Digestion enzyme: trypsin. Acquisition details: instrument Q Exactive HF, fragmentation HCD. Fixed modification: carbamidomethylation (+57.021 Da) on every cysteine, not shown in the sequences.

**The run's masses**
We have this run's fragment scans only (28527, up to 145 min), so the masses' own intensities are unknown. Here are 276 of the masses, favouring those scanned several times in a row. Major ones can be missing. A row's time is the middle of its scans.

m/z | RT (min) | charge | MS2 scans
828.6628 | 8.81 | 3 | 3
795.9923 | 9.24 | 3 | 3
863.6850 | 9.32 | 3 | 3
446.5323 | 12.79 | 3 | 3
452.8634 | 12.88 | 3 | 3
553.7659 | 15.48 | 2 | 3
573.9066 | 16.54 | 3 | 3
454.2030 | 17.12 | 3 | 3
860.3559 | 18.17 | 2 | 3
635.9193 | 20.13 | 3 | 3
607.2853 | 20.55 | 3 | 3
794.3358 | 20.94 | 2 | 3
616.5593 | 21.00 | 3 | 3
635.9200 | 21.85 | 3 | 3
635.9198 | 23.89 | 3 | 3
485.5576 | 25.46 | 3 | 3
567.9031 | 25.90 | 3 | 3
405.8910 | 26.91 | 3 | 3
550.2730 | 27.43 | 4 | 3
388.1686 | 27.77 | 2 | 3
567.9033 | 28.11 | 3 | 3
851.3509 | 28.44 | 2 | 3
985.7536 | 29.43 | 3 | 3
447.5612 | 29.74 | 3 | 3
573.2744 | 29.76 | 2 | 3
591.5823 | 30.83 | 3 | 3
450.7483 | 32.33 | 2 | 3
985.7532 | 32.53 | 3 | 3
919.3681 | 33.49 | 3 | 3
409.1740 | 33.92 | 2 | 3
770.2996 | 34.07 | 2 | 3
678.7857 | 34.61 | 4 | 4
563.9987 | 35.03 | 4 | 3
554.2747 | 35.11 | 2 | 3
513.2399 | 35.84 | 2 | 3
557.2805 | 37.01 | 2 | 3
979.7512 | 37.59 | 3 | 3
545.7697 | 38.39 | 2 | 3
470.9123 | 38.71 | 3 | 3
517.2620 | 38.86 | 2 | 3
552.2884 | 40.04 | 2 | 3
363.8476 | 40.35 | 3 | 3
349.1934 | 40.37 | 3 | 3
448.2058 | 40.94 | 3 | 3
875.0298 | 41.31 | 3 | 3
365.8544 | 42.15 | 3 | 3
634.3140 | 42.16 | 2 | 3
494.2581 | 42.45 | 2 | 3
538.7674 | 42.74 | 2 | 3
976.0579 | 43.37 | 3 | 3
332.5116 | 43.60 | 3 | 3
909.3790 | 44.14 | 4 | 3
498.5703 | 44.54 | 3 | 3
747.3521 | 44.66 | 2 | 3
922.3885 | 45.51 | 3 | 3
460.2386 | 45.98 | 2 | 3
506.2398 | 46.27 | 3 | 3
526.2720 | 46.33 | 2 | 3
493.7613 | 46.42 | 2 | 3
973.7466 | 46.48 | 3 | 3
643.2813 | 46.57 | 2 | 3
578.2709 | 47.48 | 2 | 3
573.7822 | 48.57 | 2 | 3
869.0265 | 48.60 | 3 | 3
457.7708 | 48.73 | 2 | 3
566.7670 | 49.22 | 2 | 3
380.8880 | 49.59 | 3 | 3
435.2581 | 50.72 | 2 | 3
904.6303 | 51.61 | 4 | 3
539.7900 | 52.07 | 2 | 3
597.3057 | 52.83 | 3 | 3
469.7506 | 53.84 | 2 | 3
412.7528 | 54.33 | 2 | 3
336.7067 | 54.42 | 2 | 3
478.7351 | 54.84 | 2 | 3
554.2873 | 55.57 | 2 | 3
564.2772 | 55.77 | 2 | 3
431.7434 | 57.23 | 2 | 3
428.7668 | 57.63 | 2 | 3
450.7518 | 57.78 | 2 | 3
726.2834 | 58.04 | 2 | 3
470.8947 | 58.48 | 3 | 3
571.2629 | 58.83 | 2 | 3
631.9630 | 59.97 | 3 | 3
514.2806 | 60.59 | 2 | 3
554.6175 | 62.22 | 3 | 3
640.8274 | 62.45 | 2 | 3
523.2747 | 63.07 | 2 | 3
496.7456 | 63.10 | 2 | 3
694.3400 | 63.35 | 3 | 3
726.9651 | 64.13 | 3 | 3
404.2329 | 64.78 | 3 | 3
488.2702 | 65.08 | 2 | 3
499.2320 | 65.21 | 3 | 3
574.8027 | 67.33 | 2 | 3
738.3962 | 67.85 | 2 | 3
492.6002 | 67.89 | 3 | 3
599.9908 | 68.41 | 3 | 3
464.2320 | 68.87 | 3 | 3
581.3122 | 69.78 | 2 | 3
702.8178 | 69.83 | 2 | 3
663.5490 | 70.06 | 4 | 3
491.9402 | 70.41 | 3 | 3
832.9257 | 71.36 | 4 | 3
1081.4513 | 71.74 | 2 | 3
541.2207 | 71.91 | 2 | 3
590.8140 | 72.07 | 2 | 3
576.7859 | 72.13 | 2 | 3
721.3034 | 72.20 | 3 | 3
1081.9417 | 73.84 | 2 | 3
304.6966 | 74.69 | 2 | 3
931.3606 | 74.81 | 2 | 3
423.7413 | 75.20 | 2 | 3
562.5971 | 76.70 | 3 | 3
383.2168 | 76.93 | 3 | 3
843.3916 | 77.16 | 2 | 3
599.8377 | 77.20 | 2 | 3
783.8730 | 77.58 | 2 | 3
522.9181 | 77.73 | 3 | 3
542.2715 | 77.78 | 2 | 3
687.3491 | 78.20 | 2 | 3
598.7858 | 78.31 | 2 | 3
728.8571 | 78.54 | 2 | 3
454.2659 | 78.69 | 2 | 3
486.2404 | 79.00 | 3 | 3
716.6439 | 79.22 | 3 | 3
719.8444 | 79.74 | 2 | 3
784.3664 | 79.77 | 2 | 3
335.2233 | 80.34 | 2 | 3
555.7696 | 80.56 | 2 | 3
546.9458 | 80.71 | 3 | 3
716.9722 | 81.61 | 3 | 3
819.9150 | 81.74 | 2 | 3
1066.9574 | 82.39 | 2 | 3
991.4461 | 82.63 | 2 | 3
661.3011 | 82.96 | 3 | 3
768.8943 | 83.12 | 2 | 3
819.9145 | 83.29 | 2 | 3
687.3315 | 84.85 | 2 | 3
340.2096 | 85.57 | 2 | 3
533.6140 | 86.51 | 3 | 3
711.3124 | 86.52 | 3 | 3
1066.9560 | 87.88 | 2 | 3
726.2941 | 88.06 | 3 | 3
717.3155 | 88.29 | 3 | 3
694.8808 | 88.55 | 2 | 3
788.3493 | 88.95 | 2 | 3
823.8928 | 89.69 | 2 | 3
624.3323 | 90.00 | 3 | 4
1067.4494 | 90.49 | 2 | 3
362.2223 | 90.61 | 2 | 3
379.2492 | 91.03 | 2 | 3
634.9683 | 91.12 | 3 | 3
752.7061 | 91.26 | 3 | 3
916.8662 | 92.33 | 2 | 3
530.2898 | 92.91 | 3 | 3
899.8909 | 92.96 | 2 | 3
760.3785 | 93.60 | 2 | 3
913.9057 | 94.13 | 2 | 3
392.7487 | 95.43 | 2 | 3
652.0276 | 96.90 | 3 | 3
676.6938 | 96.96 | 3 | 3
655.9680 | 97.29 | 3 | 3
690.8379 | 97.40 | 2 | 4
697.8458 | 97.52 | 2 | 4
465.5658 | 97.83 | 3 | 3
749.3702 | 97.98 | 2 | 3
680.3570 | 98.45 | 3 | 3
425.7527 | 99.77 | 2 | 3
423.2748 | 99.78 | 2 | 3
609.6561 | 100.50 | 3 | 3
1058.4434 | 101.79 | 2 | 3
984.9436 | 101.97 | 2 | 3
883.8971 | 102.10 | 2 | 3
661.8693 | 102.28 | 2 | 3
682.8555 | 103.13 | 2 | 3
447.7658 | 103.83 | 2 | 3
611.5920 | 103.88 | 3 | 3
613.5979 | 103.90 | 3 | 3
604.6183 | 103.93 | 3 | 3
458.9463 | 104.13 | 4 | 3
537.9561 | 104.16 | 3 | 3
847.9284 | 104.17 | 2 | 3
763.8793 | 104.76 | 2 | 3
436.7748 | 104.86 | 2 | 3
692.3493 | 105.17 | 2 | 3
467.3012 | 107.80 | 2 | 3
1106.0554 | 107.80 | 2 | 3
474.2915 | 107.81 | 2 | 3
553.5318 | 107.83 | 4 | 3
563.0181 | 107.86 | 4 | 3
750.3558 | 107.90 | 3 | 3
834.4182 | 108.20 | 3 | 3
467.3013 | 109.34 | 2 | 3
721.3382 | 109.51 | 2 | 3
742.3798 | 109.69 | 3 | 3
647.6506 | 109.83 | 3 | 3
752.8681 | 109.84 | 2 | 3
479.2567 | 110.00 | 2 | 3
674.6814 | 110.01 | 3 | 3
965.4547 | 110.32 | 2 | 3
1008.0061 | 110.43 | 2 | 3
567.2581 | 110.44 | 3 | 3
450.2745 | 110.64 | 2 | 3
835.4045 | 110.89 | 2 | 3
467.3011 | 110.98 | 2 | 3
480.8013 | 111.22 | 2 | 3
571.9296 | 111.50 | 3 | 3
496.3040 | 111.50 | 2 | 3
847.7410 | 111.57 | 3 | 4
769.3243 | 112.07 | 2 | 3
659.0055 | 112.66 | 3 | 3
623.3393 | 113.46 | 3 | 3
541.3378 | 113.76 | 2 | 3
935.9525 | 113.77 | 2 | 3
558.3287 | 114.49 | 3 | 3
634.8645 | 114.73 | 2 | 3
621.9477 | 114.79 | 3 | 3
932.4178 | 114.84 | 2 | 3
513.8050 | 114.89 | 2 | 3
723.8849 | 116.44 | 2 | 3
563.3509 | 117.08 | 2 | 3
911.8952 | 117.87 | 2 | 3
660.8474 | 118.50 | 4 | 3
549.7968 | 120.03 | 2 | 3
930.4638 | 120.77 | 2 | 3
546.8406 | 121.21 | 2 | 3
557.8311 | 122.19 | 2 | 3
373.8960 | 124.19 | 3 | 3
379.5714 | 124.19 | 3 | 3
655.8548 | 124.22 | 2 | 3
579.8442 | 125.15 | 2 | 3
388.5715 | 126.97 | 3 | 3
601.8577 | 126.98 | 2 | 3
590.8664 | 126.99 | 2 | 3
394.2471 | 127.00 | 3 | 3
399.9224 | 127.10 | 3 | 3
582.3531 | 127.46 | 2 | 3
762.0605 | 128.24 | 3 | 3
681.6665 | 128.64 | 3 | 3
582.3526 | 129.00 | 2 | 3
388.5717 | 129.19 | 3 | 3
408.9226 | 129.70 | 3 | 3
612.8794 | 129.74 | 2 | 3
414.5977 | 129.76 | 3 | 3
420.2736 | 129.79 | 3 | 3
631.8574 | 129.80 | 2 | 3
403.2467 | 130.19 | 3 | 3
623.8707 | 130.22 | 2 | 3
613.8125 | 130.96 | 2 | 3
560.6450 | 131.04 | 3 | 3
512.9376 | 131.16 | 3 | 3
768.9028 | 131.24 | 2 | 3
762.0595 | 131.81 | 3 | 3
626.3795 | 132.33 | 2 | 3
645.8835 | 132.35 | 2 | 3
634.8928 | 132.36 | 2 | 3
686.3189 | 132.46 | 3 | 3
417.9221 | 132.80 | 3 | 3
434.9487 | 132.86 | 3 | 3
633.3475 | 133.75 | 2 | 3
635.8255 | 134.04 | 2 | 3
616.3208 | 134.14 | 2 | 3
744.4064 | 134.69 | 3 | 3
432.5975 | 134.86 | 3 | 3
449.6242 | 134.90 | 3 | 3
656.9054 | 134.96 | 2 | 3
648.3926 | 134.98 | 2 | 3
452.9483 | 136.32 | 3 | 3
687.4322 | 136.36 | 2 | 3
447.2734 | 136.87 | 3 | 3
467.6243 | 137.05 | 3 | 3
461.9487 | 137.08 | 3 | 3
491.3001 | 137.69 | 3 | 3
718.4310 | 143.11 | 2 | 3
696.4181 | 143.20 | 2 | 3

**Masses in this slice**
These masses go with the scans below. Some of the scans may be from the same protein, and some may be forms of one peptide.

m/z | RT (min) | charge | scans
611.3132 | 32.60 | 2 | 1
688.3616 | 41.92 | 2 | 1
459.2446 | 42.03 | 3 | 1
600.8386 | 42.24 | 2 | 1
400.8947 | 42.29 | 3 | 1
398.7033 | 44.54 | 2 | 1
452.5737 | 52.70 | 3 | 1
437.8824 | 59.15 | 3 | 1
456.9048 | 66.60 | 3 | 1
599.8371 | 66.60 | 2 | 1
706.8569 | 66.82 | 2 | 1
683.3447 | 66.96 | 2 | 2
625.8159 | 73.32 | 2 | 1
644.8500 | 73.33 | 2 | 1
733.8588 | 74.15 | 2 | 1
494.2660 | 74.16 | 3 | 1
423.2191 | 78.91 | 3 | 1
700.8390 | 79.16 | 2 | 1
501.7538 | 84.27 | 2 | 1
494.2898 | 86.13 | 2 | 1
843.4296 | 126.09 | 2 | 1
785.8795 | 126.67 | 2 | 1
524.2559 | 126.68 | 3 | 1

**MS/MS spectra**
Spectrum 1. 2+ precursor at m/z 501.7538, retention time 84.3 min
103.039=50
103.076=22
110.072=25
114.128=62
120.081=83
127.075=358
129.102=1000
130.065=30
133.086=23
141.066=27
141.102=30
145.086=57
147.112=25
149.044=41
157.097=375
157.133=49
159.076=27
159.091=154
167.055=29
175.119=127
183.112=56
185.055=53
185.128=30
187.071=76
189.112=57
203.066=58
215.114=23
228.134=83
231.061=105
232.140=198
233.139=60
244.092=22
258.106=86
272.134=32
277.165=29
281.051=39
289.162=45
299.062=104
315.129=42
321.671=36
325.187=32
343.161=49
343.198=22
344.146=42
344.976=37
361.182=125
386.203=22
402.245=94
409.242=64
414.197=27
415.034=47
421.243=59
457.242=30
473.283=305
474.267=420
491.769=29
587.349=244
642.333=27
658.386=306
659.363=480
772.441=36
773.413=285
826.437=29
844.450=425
Best candidate: DDIWALNR (confidence 0.99)
Labelled peaks: 159.09 [Imm-W] | 175.12 [y1] | 203.07 [a2] | 231.06 [b2] | 272.13 [y2-NH3] | 289.16 [y2] | 321.67 [y5-NH3++] | 344.15 [b3] | 402.25 [y3] | 473.28 [y4] | 642.33 [y5-NH3] | 659.36 [y5] | 772.44 [y6]

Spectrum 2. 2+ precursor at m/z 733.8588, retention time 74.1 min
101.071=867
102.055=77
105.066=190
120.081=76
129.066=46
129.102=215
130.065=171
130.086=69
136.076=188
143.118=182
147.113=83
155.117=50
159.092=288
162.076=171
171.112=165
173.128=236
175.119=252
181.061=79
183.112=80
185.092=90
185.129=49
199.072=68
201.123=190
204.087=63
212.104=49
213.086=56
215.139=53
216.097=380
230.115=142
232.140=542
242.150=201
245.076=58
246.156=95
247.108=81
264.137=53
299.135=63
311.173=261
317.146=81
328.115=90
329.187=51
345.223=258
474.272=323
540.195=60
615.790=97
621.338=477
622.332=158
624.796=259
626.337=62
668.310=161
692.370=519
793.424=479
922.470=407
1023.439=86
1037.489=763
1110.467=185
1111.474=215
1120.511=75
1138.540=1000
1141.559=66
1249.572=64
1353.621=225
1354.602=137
Best candidate: ISQTDETAFEIGR (confidence 0.99)
Labelled peaks: 101.07 [Imm-Q] | 102.06 [Imm-E] | 120.08 [Imm-F] | 143.12 [IG-CO internal] | 171.11 [IG internal] | 173.13 [a2] | 175.12 [y1] | 183.11 [b2-H2O] | 201.12 [b2] | 212.10 [QT-H2O internal] | 216.10 [SQ internal] | 230.12 [QT internal] | 232.14 [y2] | 245.08 [DE internal] | 299.14 [SQT-H2O internal] | 311.17 [b3-H2O] | 317.15 [SQT internal] | 329.19 [b3] | 345.22 [y3] | 474.27 [y4] | 621.34 [y5] | 624.80 [y11-H2O++] | 668.31 [y12-H2O++] | 692.37 [y6] | 793.42 [y7] | 922.47 [y8] | 1037.49 [y9] | 1120.51 [y10-H2O] | 1138.54 [y10] | 1249.57 [y11-NH3] | 1353.62 [y12]

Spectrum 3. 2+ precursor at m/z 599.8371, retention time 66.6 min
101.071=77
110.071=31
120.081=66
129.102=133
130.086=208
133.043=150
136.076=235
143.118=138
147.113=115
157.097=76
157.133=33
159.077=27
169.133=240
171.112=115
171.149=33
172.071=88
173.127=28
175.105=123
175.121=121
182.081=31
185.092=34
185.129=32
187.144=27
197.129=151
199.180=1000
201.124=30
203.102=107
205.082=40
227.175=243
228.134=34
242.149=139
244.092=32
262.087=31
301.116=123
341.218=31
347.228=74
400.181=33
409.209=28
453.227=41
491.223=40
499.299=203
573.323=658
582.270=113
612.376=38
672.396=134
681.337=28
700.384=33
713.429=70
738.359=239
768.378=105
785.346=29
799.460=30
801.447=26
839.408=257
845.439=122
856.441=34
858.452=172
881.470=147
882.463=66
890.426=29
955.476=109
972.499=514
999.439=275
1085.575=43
Best candidate: IINGEVPESLK (confidence 0.99)
Labelled peaks: 129.10 [y1-H2O] | 130.09 [y1-NH3] | 147.11 [y1] | 169.13 [VP-CO internal] | 172.07 [NG internal] | 173.13 [SL-CO internal] | 197.13 [VP internal] | 199.18 [a2] | 201.12 [SL internal] | 227.18 [b2] | 228.13 [IN internal] | 301.12 [NGE internal] | 341.22 [b3] | 347.23 [y3] | 400.18 [NGEV internal] | 573.32 [y5] | 672.40 [y6] | 858.45 [y8] | 955.48 [y9-NH3] | 972.50 [y9] | 1085.58 [y10]

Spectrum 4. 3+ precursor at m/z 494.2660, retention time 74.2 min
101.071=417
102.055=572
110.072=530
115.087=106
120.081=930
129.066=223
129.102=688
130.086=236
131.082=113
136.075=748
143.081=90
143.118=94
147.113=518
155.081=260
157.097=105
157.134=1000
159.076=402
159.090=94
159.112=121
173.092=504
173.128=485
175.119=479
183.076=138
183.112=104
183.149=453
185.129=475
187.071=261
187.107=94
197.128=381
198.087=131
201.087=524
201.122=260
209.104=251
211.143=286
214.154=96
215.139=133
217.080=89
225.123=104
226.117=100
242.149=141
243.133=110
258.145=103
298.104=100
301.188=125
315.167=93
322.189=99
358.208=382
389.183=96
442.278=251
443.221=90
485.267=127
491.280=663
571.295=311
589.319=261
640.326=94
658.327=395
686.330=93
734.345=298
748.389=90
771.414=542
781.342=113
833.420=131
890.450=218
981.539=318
Best candidate: LAEADPILYHGPGK (confidence 0.99)
Labelled peaks: 102.06 [Imm-E] | 110.07 [Imm-H] | 129.10 [y1-H2O] | 130.09 [y1-NH3] | 136.08 [Imm-Y] | 147.11 [y1] | 157.13 [a2] | 185.13 [b2] | 187.11 [y2-NH3] | 301.19 [y3] | 358.21 [y4] | 491.28 [y9++] | 640.33 [y12-NH3++] | 658.33 [y6] | 771.41 [y7] | 981.54 [y9]

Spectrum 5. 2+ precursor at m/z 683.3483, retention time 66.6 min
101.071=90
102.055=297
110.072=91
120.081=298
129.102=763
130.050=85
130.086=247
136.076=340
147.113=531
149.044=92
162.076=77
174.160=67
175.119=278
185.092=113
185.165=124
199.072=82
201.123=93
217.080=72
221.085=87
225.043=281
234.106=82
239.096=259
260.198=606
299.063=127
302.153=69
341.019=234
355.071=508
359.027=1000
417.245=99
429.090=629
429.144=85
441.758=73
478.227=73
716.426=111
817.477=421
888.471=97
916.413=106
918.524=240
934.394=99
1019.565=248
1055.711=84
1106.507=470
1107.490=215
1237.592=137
Best candidate: KGYEAEEIADLK (confidence 0.90)
Labelled peaks: 102.06 [Imm-E] | 129.10 [y1-H2O] | 130.09 [y1-NH3] | 136.08 [Imm-Y] | 147.11 [y1] | 260.20 [y2] | 478.23 [b4] | 888.47 [y8] | 1106.51 [b10] | 1237.59 [y11]

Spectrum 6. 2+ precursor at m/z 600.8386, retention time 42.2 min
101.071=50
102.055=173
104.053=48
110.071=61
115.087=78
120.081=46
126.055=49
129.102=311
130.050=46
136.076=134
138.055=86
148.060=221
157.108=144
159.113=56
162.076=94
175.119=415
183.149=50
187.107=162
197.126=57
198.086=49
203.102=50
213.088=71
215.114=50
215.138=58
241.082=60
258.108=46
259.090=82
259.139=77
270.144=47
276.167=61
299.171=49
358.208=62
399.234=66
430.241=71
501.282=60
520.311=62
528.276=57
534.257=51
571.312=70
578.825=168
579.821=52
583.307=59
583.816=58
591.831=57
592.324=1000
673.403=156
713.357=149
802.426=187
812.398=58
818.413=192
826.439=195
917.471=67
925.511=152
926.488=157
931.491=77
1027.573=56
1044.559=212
Best candidate: RLEEQGLVTR (confidence 0.99)
Labelled peaks: 101.07 [Imm-Q] | 102.06 [Imm-E] | 157.11 [y1-H2O] | 175.12 [y1] | 241.08 [EE-H2O internal] | 258.11 [EQ internal] | 259.09 [EE internal] | 259.14 [y2-NH3] | 276.17 [y2] | 299.17 [QGL internal] | 358.21 [y3-NH3] | 399.23 [b3] | 528.28 [b4] | 591.83 [precursor-H2O++] | 592.32 [precursor-NH3++] | 673.40 [y6] | 713.36 [b6] | 826.44 [b7] | 925.51 [b8] | 931.49 [y8] | 1044.56 [y9]

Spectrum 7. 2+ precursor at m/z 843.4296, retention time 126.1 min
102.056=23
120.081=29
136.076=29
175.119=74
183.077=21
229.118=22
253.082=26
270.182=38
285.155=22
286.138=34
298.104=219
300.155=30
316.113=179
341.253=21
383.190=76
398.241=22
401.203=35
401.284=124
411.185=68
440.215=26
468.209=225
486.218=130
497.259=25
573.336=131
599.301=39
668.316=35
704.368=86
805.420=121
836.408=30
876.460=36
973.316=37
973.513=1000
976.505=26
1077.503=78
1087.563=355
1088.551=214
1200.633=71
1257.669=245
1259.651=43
Best candidate: unknown

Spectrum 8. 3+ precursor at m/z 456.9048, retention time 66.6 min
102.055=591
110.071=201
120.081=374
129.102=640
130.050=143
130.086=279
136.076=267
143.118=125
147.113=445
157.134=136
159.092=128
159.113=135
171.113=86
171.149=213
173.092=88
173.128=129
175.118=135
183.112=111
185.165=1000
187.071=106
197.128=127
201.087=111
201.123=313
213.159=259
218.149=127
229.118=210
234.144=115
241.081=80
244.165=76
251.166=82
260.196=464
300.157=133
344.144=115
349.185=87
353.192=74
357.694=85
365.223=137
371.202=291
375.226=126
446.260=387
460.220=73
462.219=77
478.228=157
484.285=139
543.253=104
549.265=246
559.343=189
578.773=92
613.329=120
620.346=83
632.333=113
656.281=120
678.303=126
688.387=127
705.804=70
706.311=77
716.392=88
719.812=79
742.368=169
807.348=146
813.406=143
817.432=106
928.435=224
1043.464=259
Best candidate: KGYEAEEIADLK as its M+3 isotope (confidence 0.99)
Labelled peaks: 102.06 [Imm-E] | 129.10 [y1-H2O] | 130.09 [y1-NH3] | 136.08 [Imm-Y] | 147.11 [y1] | 260.20 [y2] | 300.16 [IAD internal] | 349.19 [b3] | 375.23 [y3] | 446.26 [y4] | 460.22 [b4-H2O] | 478.23 [b4] | 549.27 [b5] | 559.34 [y5] | 678.30 [b6] | 688.39 [y6] | 807.35 [b7] | 817.43 [y7]

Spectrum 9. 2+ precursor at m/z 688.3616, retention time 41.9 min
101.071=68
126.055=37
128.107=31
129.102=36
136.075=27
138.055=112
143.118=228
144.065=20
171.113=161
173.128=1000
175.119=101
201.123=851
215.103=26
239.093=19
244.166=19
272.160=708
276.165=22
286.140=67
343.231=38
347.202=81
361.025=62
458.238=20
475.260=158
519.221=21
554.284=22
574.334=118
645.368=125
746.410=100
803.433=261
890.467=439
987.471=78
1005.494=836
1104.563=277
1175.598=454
Best candidate: TVAVDSGTAVQATR (confidence 0.99)
Labelled peaks: 101.07 [Imm-Q] | 143.12 [VA-CO internal] | 171.11 [VA internal] | 173.13 [a2] | 175.12 [y1] | 201.12 [b2] | 215.10 [VD internal] | 244.17 [a3] | 272.16 [b3] | 276.17 [y2] | 286.14 [AVD internal] | 347.20 [y3] | 458.24 [y4-NH3] | 475.26 [y4] | 574.33 [y5] | 645.37 [y6] | 746.41 [y7] | 803.43 [y8] | 890.47 [y9] | 1005.49 [y10] | 1104.56 [y11] | 1175.60 [y12]

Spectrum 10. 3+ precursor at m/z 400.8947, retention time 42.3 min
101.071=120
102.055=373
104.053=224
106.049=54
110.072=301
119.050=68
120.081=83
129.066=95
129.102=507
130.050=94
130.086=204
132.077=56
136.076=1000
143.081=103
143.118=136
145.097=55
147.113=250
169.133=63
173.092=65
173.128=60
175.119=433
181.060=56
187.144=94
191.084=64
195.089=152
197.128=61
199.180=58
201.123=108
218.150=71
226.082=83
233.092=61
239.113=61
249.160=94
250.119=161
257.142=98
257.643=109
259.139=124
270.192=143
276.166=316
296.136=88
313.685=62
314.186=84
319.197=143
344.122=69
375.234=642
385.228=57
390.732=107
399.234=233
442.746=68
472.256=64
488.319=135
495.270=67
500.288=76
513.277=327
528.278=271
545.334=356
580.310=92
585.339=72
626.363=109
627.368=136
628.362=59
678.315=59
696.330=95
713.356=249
Same neutral mass as scan 6, at another charge and at about the same time. Recurring here: scan 6's b3, b4, b6, y1 and y2.
Best candidate: RLEEQGLVTR (confidence 0.99)
Labelled peaks: 101.07 [Imm-Q] | 102.06 [Imm-E] | 175.12 [y1] | 259.14 [y2-NH3] | 270.19 [b2] | 276.17 [y2] | 375.23 [y3] | 399.23 [b3] | 488.32 [y4] | 528.28 [b4] | 696.33 [b6-NH3] | 713.36 [b6]

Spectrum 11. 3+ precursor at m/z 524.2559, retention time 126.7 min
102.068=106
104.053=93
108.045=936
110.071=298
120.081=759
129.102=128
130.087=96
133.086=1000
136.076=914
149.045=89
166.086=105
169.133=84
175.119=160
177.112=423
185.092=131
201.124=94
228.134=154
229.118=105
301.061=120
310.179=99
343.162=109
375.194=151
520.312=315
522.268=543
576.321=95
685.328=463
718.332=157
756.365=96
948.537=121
Best candidate: VQDLFDPAYFAER (confidence 0.99)
Labelled peaks: 120.08 [Imm-F] | 136.08 [Imm-Y] | 175.12 [y1] | 201.12 [DL-CO internal] | 228.13 [b2] | 229.12 [DL internal] | 343.16 [b3] | 375.19 [y3] | 522.27 [y4] | 685.33 [y5] | 718.33 [b6] | 756.37 [y6]

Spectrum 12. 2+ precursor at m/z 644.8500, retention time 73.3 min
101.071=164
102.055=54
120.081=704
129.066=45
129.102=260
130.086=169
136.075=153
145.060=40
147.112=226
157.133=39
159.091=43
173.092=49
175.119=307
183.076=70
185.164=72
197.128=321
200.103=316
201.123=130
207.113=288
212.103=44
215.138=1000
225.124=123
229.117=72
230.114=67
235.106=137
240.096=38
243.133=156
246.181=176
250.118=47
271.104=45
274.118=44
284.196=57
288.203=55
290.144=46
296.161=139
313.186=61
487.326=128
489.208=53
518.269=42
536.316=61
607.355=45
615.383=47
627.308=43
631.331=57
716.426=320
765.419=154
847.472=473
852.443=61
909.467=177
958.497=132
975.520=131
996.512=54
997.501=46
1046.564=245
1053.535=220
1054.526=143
Best candidate: EIAQMTQQIVK (confidence 0.99)
Labelled peaks: 101.07 [Imm-Q] | 102.06 [a1] | 129.10 [y1-H2O] | 130.09 [y1-NH3] | 147.11 [y1] | 200.10 [AQ internal] | 212.10 [TQ-H2O internal] | 215.14 [a2] | 225.12 [b2-H2O] | 230.11 [TQ internal] | 243.13 [b2] | 246.18 [y2] | 296.16 [b3-H2O] | 313.19 [IAQ internal] | 487.33 [y4] | 489.21 [QMTQ internal] | 615.38 [y5] | 716.43 [y6] | 847.47 [y7] | 958.50 [y8-NH3] | 975.52 [y8] | 1046.56 [y9]

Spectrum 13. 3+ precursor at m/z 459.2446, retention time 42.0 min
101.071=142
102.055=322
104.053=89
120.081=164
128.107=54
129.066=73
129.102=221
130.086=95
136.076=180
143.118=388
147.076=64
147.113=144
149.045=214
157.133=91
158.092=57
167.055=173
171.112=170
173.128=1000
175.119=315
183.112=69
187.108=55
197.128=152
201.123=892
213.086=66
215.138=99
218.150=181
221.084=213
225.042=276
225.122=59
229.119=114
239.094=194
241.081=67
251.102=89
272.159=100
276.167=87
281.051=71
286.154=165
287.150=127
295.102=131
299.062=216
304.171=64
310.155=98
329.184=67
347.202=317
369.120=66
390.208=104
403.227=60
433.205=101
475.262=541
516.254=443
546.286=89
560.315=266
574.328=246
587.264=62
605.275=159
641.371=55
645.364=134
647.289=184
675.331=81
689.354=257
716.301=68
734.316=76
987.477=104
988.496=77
Same neutral mass as scan 9, in a different charge state and at about the same time. Recurring here: scan 9's b2, b3, y1, y2, y3, y4, y5 and y6.
Best candidate: TVAVDSGTAVQATR (confidence 0.99)
Labelled peaks: 101.07 [Imm-Q] | 158.09 [y1-NH3] | 173.13 [a2] | 175.12 [y1] | 183.11 [b2-H2O] | 201.12 [b2] | 272.16 [b3] | 276.17 [y2] | 329.18 [GTAV internal] | 347.20 [y3] | 475.26 [y4] | 574.33 [y5] | 645.36 [y6] | 987.48 [y10-H2O]

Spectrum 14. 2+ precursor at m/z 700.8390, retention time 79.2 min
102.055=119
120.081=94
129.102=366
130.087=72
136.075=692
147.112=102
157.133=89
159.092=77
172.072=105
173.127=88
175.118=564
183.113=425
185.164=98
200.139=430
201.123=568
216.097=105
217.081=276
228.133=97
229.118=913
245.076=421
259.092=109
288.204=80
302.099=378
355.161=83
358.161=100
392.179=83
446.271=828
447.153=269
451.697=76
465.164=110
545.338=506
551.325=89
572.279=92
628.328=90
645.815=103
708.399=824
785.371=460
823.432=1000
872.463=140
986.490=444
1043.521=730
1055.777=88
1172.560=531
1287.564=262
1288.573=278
Best candidate: LDEGYDYVGTIR (confidence 0.99)
Labelled peaks: 102.06 [Imm-E] | 136.08 [Imm-Y] | 175.12 [y1] | 201.12 [a2] | 217.08 [DE-CO internal] | 229.12 [b2] | 245.08 [DE internal] | 288.20 [y2] | 302.10 [DEG internal] | 358.16 [b3] | 446.27 [y4] | 465.16 [DEGY internal] | 545.34 [y5] | 708.40 [y6] | 823.43 [y7] | 986.49 [y8] | 1043.52 [y9] | 1172.56 [y10] | 1287.56 [y11] | 1288.57 [y11 iso1]

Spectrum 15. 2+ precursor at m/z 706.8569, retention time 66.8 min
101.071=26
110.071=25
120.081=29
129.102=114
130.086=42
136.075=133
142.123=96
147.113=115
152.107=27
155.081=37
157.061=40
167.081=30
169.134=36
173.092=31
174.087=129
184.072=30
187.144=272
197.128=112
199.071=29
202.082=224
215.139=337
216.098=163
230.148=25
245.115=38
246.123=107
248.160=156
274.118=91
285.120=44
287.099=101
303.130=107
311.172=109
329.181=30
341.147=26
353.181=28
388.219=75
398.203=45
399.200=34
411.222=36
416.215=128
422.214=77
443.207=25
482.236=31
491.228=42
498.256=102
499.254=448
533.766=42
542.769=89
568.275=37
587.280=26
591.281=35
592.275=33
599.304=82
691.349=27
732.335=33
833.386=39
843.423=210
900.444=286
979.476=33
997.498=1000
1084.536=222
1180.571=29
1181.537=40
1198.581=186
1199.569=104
Best candidate: LTNSPGPFTSYTK (confidence 0.99)
Labelled peaks: 120.08 [Imm-F] | 129.10 [y1-H2O] | 130.09 [y1-NH3] | 136.08 [Imm-Y] | 147.11 [y1] | 155.08 [PG internal] | 174.09 [NS-CO internal] | 184.07 [NS-H2O internal] | 187.14 [a2] | 197.13 [b2-H2O] | 202.08 [NS internal] | 215.14 [b2] | 216.10 [TN internal] | 230.15 [y2-H2O] | 248.16 [y2] | 285.12 [TNS-H2O internal] | 303.13 [TNS internal] | 311.17 [b3-H2O] | 329.18 [b3] | 388.22 [a4] | 398.20 [b4-H2O] | 399.20 [PGPF internal] | 411.22 [y3] | 416.22 [b4] | 422.21 [y7++] | 498.26 [y4] | 499.25 [y9++] | 533.77 [y10-H2O++] | 542.77 [y10++] | 587.28 [PGPFTS internal] | 591.28 [y11-NH3++] | 599.30 [y5] | 843.42 [y7] | 900.44 [y8] | 997.50 [y9] | 1084.54 [y10] | 1180.57 [y11-H2O] | 1181.54 [y11-NH3] | 1198.58 [y11]

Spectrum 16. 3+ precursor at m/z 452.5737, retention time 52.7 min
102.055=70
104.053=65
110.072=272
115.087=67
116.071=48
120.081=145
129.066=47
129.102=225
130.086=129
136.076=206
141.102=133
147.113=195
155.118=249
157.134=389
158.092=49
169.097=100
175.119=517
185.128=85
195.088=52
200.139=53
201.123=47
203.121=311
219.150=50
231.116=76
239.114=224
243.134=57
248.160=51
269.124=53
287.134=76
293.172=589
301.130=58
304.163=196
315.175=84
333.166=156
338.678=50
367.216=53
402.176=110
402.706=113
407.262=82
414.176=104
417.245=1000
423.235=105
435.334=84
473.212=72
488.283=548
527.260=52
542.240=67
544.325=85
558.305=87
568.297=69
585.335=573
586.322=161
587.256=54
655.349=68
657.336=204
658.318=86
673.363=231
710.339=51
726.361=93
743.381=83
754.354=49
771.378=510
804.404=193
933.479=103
Best candidate: ALTHYANPALER (confidence 0.99)
Labelled peaks: 102.06 [Imm-E] | 110.07 [Imm-H] | 136.08 [Imm-Y] | 141.10 [PA-CO internal] | 157.13 [a2] | 158.09 [y1-NH3] | 169.10 [PA internal] | 175.12 [y1] | 185.13 [b2] | 239.11 [TH internal] | 243.13 [LE internal] | 287.13 [y2-NH3] | 293.17 [y5++] | 301.13 [HY internal] | 304.16 [y2] | 402.18 [THY internal] | 417.25 [y3] | 423.24 [b4] | 473.21 [THYA internal] | 488.28 [y4] | 527.26 [y9-NH3++] | 585.34 [y5] | 657.34 [b6] | 743.38 [a7] | 754.35 [b7-NH3] | 771.38 [b7] | 933.48 [y8]

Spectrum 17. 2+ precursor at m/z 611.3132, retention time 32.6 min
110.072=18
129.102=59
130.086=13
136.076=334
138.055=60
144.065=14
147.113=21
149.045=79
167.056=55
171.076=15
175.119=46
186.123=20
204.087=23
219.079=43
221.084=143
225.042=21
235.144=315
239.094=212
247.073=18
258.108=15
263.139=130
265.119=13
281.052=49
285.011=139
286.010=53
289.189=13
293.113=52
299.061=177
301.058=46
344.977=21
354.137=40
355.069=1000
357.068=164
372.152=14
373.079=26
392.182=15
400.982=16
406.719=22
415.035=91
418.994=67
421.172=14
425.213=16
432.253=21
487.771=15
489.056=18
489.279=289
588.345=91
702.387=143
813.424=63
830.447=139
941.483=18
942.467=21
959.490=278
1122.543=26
Best candidate: VYEQNVGGTVR (confidence 0.99)
Labelled peaks: 136.08 [Imm-Y] | 175.12 [y1] | 235.14 [a2] | 258.11 [EQ internal] | 263.14 [b2] | 265.12 [YE-CO internal] | 293.11 [YE internal] | 354.14 [EQN-H2O internal] | 372.15 [EQN internal] | 392.18 [b3] | 406.72 [y8-H2O++] | 421.17 [YEQ internal] | 432.25 [y4] | 489.28 [y5] | 588.35 [y6] | 702.39 [y7] | 813.42 [y8-NH3] | 830.45 [y8] | 941.48 [y9-H2O] | 942.47 [y9-NH3] | 959.49 [y9] | 1122.54 [y10]

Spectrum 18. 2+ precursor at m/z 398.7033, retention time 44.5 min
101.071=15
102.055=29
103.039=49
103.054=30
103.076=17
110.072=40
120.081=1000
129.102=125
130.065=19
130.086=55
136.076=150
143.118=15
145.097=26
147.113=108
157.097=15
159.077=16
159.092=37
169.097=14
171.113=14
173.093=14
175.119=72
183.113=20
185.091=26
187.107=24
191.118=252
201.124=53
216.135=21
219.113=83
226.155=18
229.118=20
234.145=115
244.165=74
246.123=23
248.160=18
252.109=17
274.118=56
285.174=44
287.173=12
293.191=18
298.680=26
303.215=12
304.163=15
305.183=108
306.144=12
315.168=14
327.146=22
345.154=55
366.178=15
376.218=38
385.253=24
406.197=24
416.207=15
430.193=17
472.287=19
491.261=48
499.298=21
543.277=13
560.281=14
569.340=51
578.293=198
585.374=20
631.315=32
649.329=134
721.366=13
Best candidate: FASWASK (confidence 0.99)
Labelled peaks: 120.08 [Imm-F] | 129.10 [y1-H2O] | 130.09 [y1-NH3] | 147.11 [y1] | 159.08 [AS internal] | 159.09 [Imm-W] | 191.12 [a2] | 216.14 [y2-H2O] | 219.11 [b2] | 234.15 [y2] | 246.12 [SW-CO internal] | 274.12 [SW internal] | 287.17 [y3-H2O] | 305.18 [y3] | 306.14 [b3] | 327.15 [ASW-H2O internal] | 345.15 [ASW internal] | 491.26 [y4] | 560.28 [y5-H2O] | 578.29 [y5] | 631.32 [y6-H2O] | 649.33 [y6]

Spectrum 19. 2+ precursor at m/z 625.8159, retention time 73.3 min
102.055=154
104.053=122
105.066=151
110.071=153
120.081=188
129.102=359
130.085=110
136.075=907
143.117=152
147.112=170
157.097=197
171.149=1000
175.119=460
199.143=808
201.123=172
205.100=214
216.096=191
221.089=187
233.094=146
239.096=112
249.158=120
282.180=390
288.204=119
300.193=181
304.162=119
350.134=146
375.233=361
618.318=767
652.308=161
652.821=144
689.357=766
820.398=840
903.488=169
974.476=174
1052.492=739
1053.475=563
Best candidate: VVTMMAGADSIR (confidence 0.99)
Labelled peaks: 104.05 [Imm-M] | 171.15 [a2] | 175.12 [y1] | 199.14 [b2] | 201.12 [VT internal] | 205.10 [TM-CO internal] | 233.09 [TM internal] | 282.18 [b3-H2O] | 288.20 [y2] | 300.19 [b3] | 375.23 [y3] | 618.32 [y6] | 689.36 [y7] | 820.40 [y8] | 1052.49 [y10]

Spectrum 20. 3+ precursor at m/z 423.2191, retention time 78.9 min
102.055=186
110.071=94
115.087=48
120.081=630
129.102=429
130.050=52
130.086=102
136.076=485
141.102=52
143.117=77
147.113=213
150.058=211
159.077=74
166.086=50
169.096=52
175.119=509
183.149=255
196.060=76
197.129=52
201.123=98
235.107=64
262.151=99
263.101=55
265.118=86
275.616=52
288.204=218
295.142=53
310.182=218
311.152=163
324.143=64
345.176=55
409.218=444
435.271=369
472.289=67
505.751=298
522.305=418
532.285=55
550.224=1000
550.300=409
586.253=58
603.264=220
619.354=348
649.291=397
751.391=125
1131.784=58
Best candidate: YRDDVPLFSR (confidence 0.99)
Labelled peaks: 120.08 [Imm-F] | 136.08 [Imm-Y] | 175.12 [y1] | 197.13 [VP internal] | 235.11 [FS internal] | 262.15 [y2] | 275.62 [b4++] | 310.18 [y5++] | 409.22 [y3] | 522.31 [y4] | 550.22 [b4] | 619.35 [y5] | 649.29 [b5]

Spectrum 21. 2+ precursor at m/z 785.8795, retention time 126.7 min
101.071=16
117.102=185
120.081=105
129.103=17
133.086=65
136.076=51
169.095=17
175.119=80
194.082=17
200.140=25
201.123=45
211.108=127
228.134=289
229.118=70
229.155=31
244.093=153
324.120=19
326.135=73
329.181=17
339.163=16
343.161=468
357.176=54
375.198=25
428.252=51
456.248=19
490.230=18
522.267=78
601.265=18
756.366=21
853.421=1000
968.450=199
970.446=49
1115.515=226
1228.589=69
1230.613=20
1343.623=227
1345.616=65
Same neutral mass as scan 11, at another charge and at about the same time. The peaks in common include scan 11's b2, b3, y1, y3, y4 and y6.
Best candidate: VQDLFDPAYFAER (confidence 0.99)
Labelled peaks: 101.07 [Imm-Q] | 120.08 [Imm-F] | 136.08 [Imm-Y] | 169.10 [PA internal] | 175.12 [y1] | 200.14 [a2] | 201.12 [DL-CO internal] | 211.11 [b2-NH3] | 228.13 [b2] | 229.12 [DL internal] | 244.09 [QD internal] | 326.14 [b3-NH3] | 343.16 [b3] | 357.18 [QDL internal] | 375.20 [y3] | 428.25 [a4] | 456.25 [b4] | 522.27 [y4] | 756.37 [y6] | 853.42 [y7] | 968.45 [y8] | 1115.52 [y9] | 1228.59 [y10] | 1343.62 [y11]

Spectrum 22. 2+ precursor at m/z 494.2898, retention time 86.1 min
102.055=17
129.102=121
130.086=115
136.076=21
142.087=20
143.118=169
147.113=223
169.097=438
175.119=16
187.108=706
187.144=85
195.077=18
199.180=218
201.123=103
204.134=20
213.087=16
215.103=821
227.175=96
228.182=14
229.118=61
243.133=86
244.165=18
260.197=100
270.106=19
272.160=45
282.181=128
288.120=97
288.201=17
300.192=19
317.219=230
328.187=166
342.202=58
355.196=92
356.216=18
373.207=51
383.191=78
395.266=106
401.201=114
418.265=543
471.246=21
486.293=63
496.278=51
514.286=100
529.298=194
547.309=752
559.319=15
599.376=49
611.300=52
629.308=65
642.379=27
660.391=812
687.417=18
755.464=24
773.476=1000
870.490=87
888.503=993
Best candidate: VDLLETGIK (confidence 0.99)
Labelled peaks: 102.06 [Imm-E] | 129.10 [y1-H2O] | 130.09 [y1-NH3] | 147.11 [y1] | 187.11 [a2] | 199.18 [LL-CO internal] | 201.12 [y4-NH3++] | 215.10 [b2] | 227.18 [LL internal] | 229.12 [DL internal] | 243.13 [LE internal] | 260.20 [y2] | 270.11 [ETG-H2O internal] | 272.16 [TGI internal] | 288.12 [ETG internal] | 300.19 [a3] | 317.22 [y3] | 328.19 [b3] | 342.20 [DLL internal] | 356.22 [LLE internal] | 401.20 [LETG internal] | 418.27 [y4] | 471.25 [DLLE internal] | 529.30 [y5-H2O] | 547.31 [y5] | 642.38 [y6-H2O] | 660.39 [y6] | 755.46 [y7-H2O] | 773.48 [y7] | 870.49 [y8-H2O] | 888.50 [y8]

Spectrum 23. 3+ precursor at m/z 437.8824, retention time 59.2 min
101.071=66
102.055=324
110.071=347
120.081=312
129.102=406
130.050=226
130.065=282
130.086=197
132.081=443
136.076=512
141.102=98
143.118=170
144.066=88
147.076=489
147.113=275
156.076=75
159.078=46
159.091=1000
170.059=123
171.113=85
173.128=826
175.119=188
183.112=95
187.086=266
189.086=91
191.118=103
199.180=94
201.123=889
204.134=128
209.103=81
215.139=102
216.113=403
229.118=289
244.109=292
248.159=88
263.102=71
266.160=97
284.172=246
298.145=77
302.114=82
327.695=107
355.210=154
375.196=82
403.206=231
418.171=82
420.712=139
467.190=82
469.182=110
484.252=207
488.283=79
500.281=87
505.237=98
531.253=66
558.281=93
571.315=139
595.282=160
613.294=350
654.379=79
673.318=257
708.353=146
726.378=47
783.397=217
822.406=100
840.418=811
Best candidate: VEGWGGIEEAHK (confidence 0.99)
Labelled peaks: 102.06 [Imm-E] | 110.07 [Imm-H] | 129.10 [y1-H2O] | 130.09 [y1-NH3] | 143.12 [GI-CO internal] | 147.11 [y1] | 159.09 [Imm-W] | 171.11 [GI internal] | 201.12 [a2] | 209.10 [AH internal] | 216.11 [GW-CO internal] | 229.12 [b2] | 244.11 [GW internal] | 266.16 [y2-H2O] | 284.17 [y2] | 298.15 [y5-H2O++] | 355.21 [y3] | 420.71 [y8++] | 467.19 [EEAH internal] | 484.25 [y4] | 505.24 [y9-NH3++] | 595.28 [y5-H2O] | 613.29 [y5] | 726.38 [y6] | 783.40 [y7] | 822.41 [y8-H2O] | 840.42 [y8]

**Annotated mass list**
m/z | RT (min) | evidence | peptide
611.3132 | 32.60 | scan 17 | VYEQNVGGTVR
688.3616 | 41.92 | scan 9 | TVAVDSGTAVQATR
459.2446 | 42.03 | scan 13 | TVAVDSGTAVQATR
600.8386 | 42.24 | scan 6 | RLEEQGLVTR
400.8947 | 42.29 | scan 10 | RLEEQGLVTR
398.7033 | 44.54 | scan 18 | FASWASK
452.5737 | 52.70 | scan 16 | ALTHYANPALER
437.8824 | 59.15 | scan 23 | VEGWGGIEEAHK
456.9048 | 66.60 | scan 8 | KGYEAEEIADLK as its M+3 isotope
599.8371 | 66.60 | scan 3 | IINGEVPESLK
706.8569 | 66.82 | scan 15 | LTNSPGPFTSYTK
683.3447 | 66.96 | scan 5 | KGYEAEEIADLK
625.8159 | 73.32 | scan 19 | VVTMMAGADSIR
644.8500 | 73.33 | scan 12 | EIAQMTQQIVK
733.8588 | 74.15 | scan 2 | ISQTDETAFEIGR
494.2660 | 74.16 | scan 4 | LAEADPILYHGPGK
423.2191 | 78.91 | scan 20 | YRDDVPLFSR
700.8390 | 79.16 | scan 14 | LDEGYDYVGTIR
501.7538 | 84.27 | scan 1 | DDIWALNR
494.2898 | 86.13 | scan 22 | VDLLETGIK
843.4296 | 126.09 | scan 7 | no label
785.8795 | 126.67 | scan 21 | VQDLFDPAYFAER
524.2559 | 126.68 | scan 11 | VQDLFDPAYFAER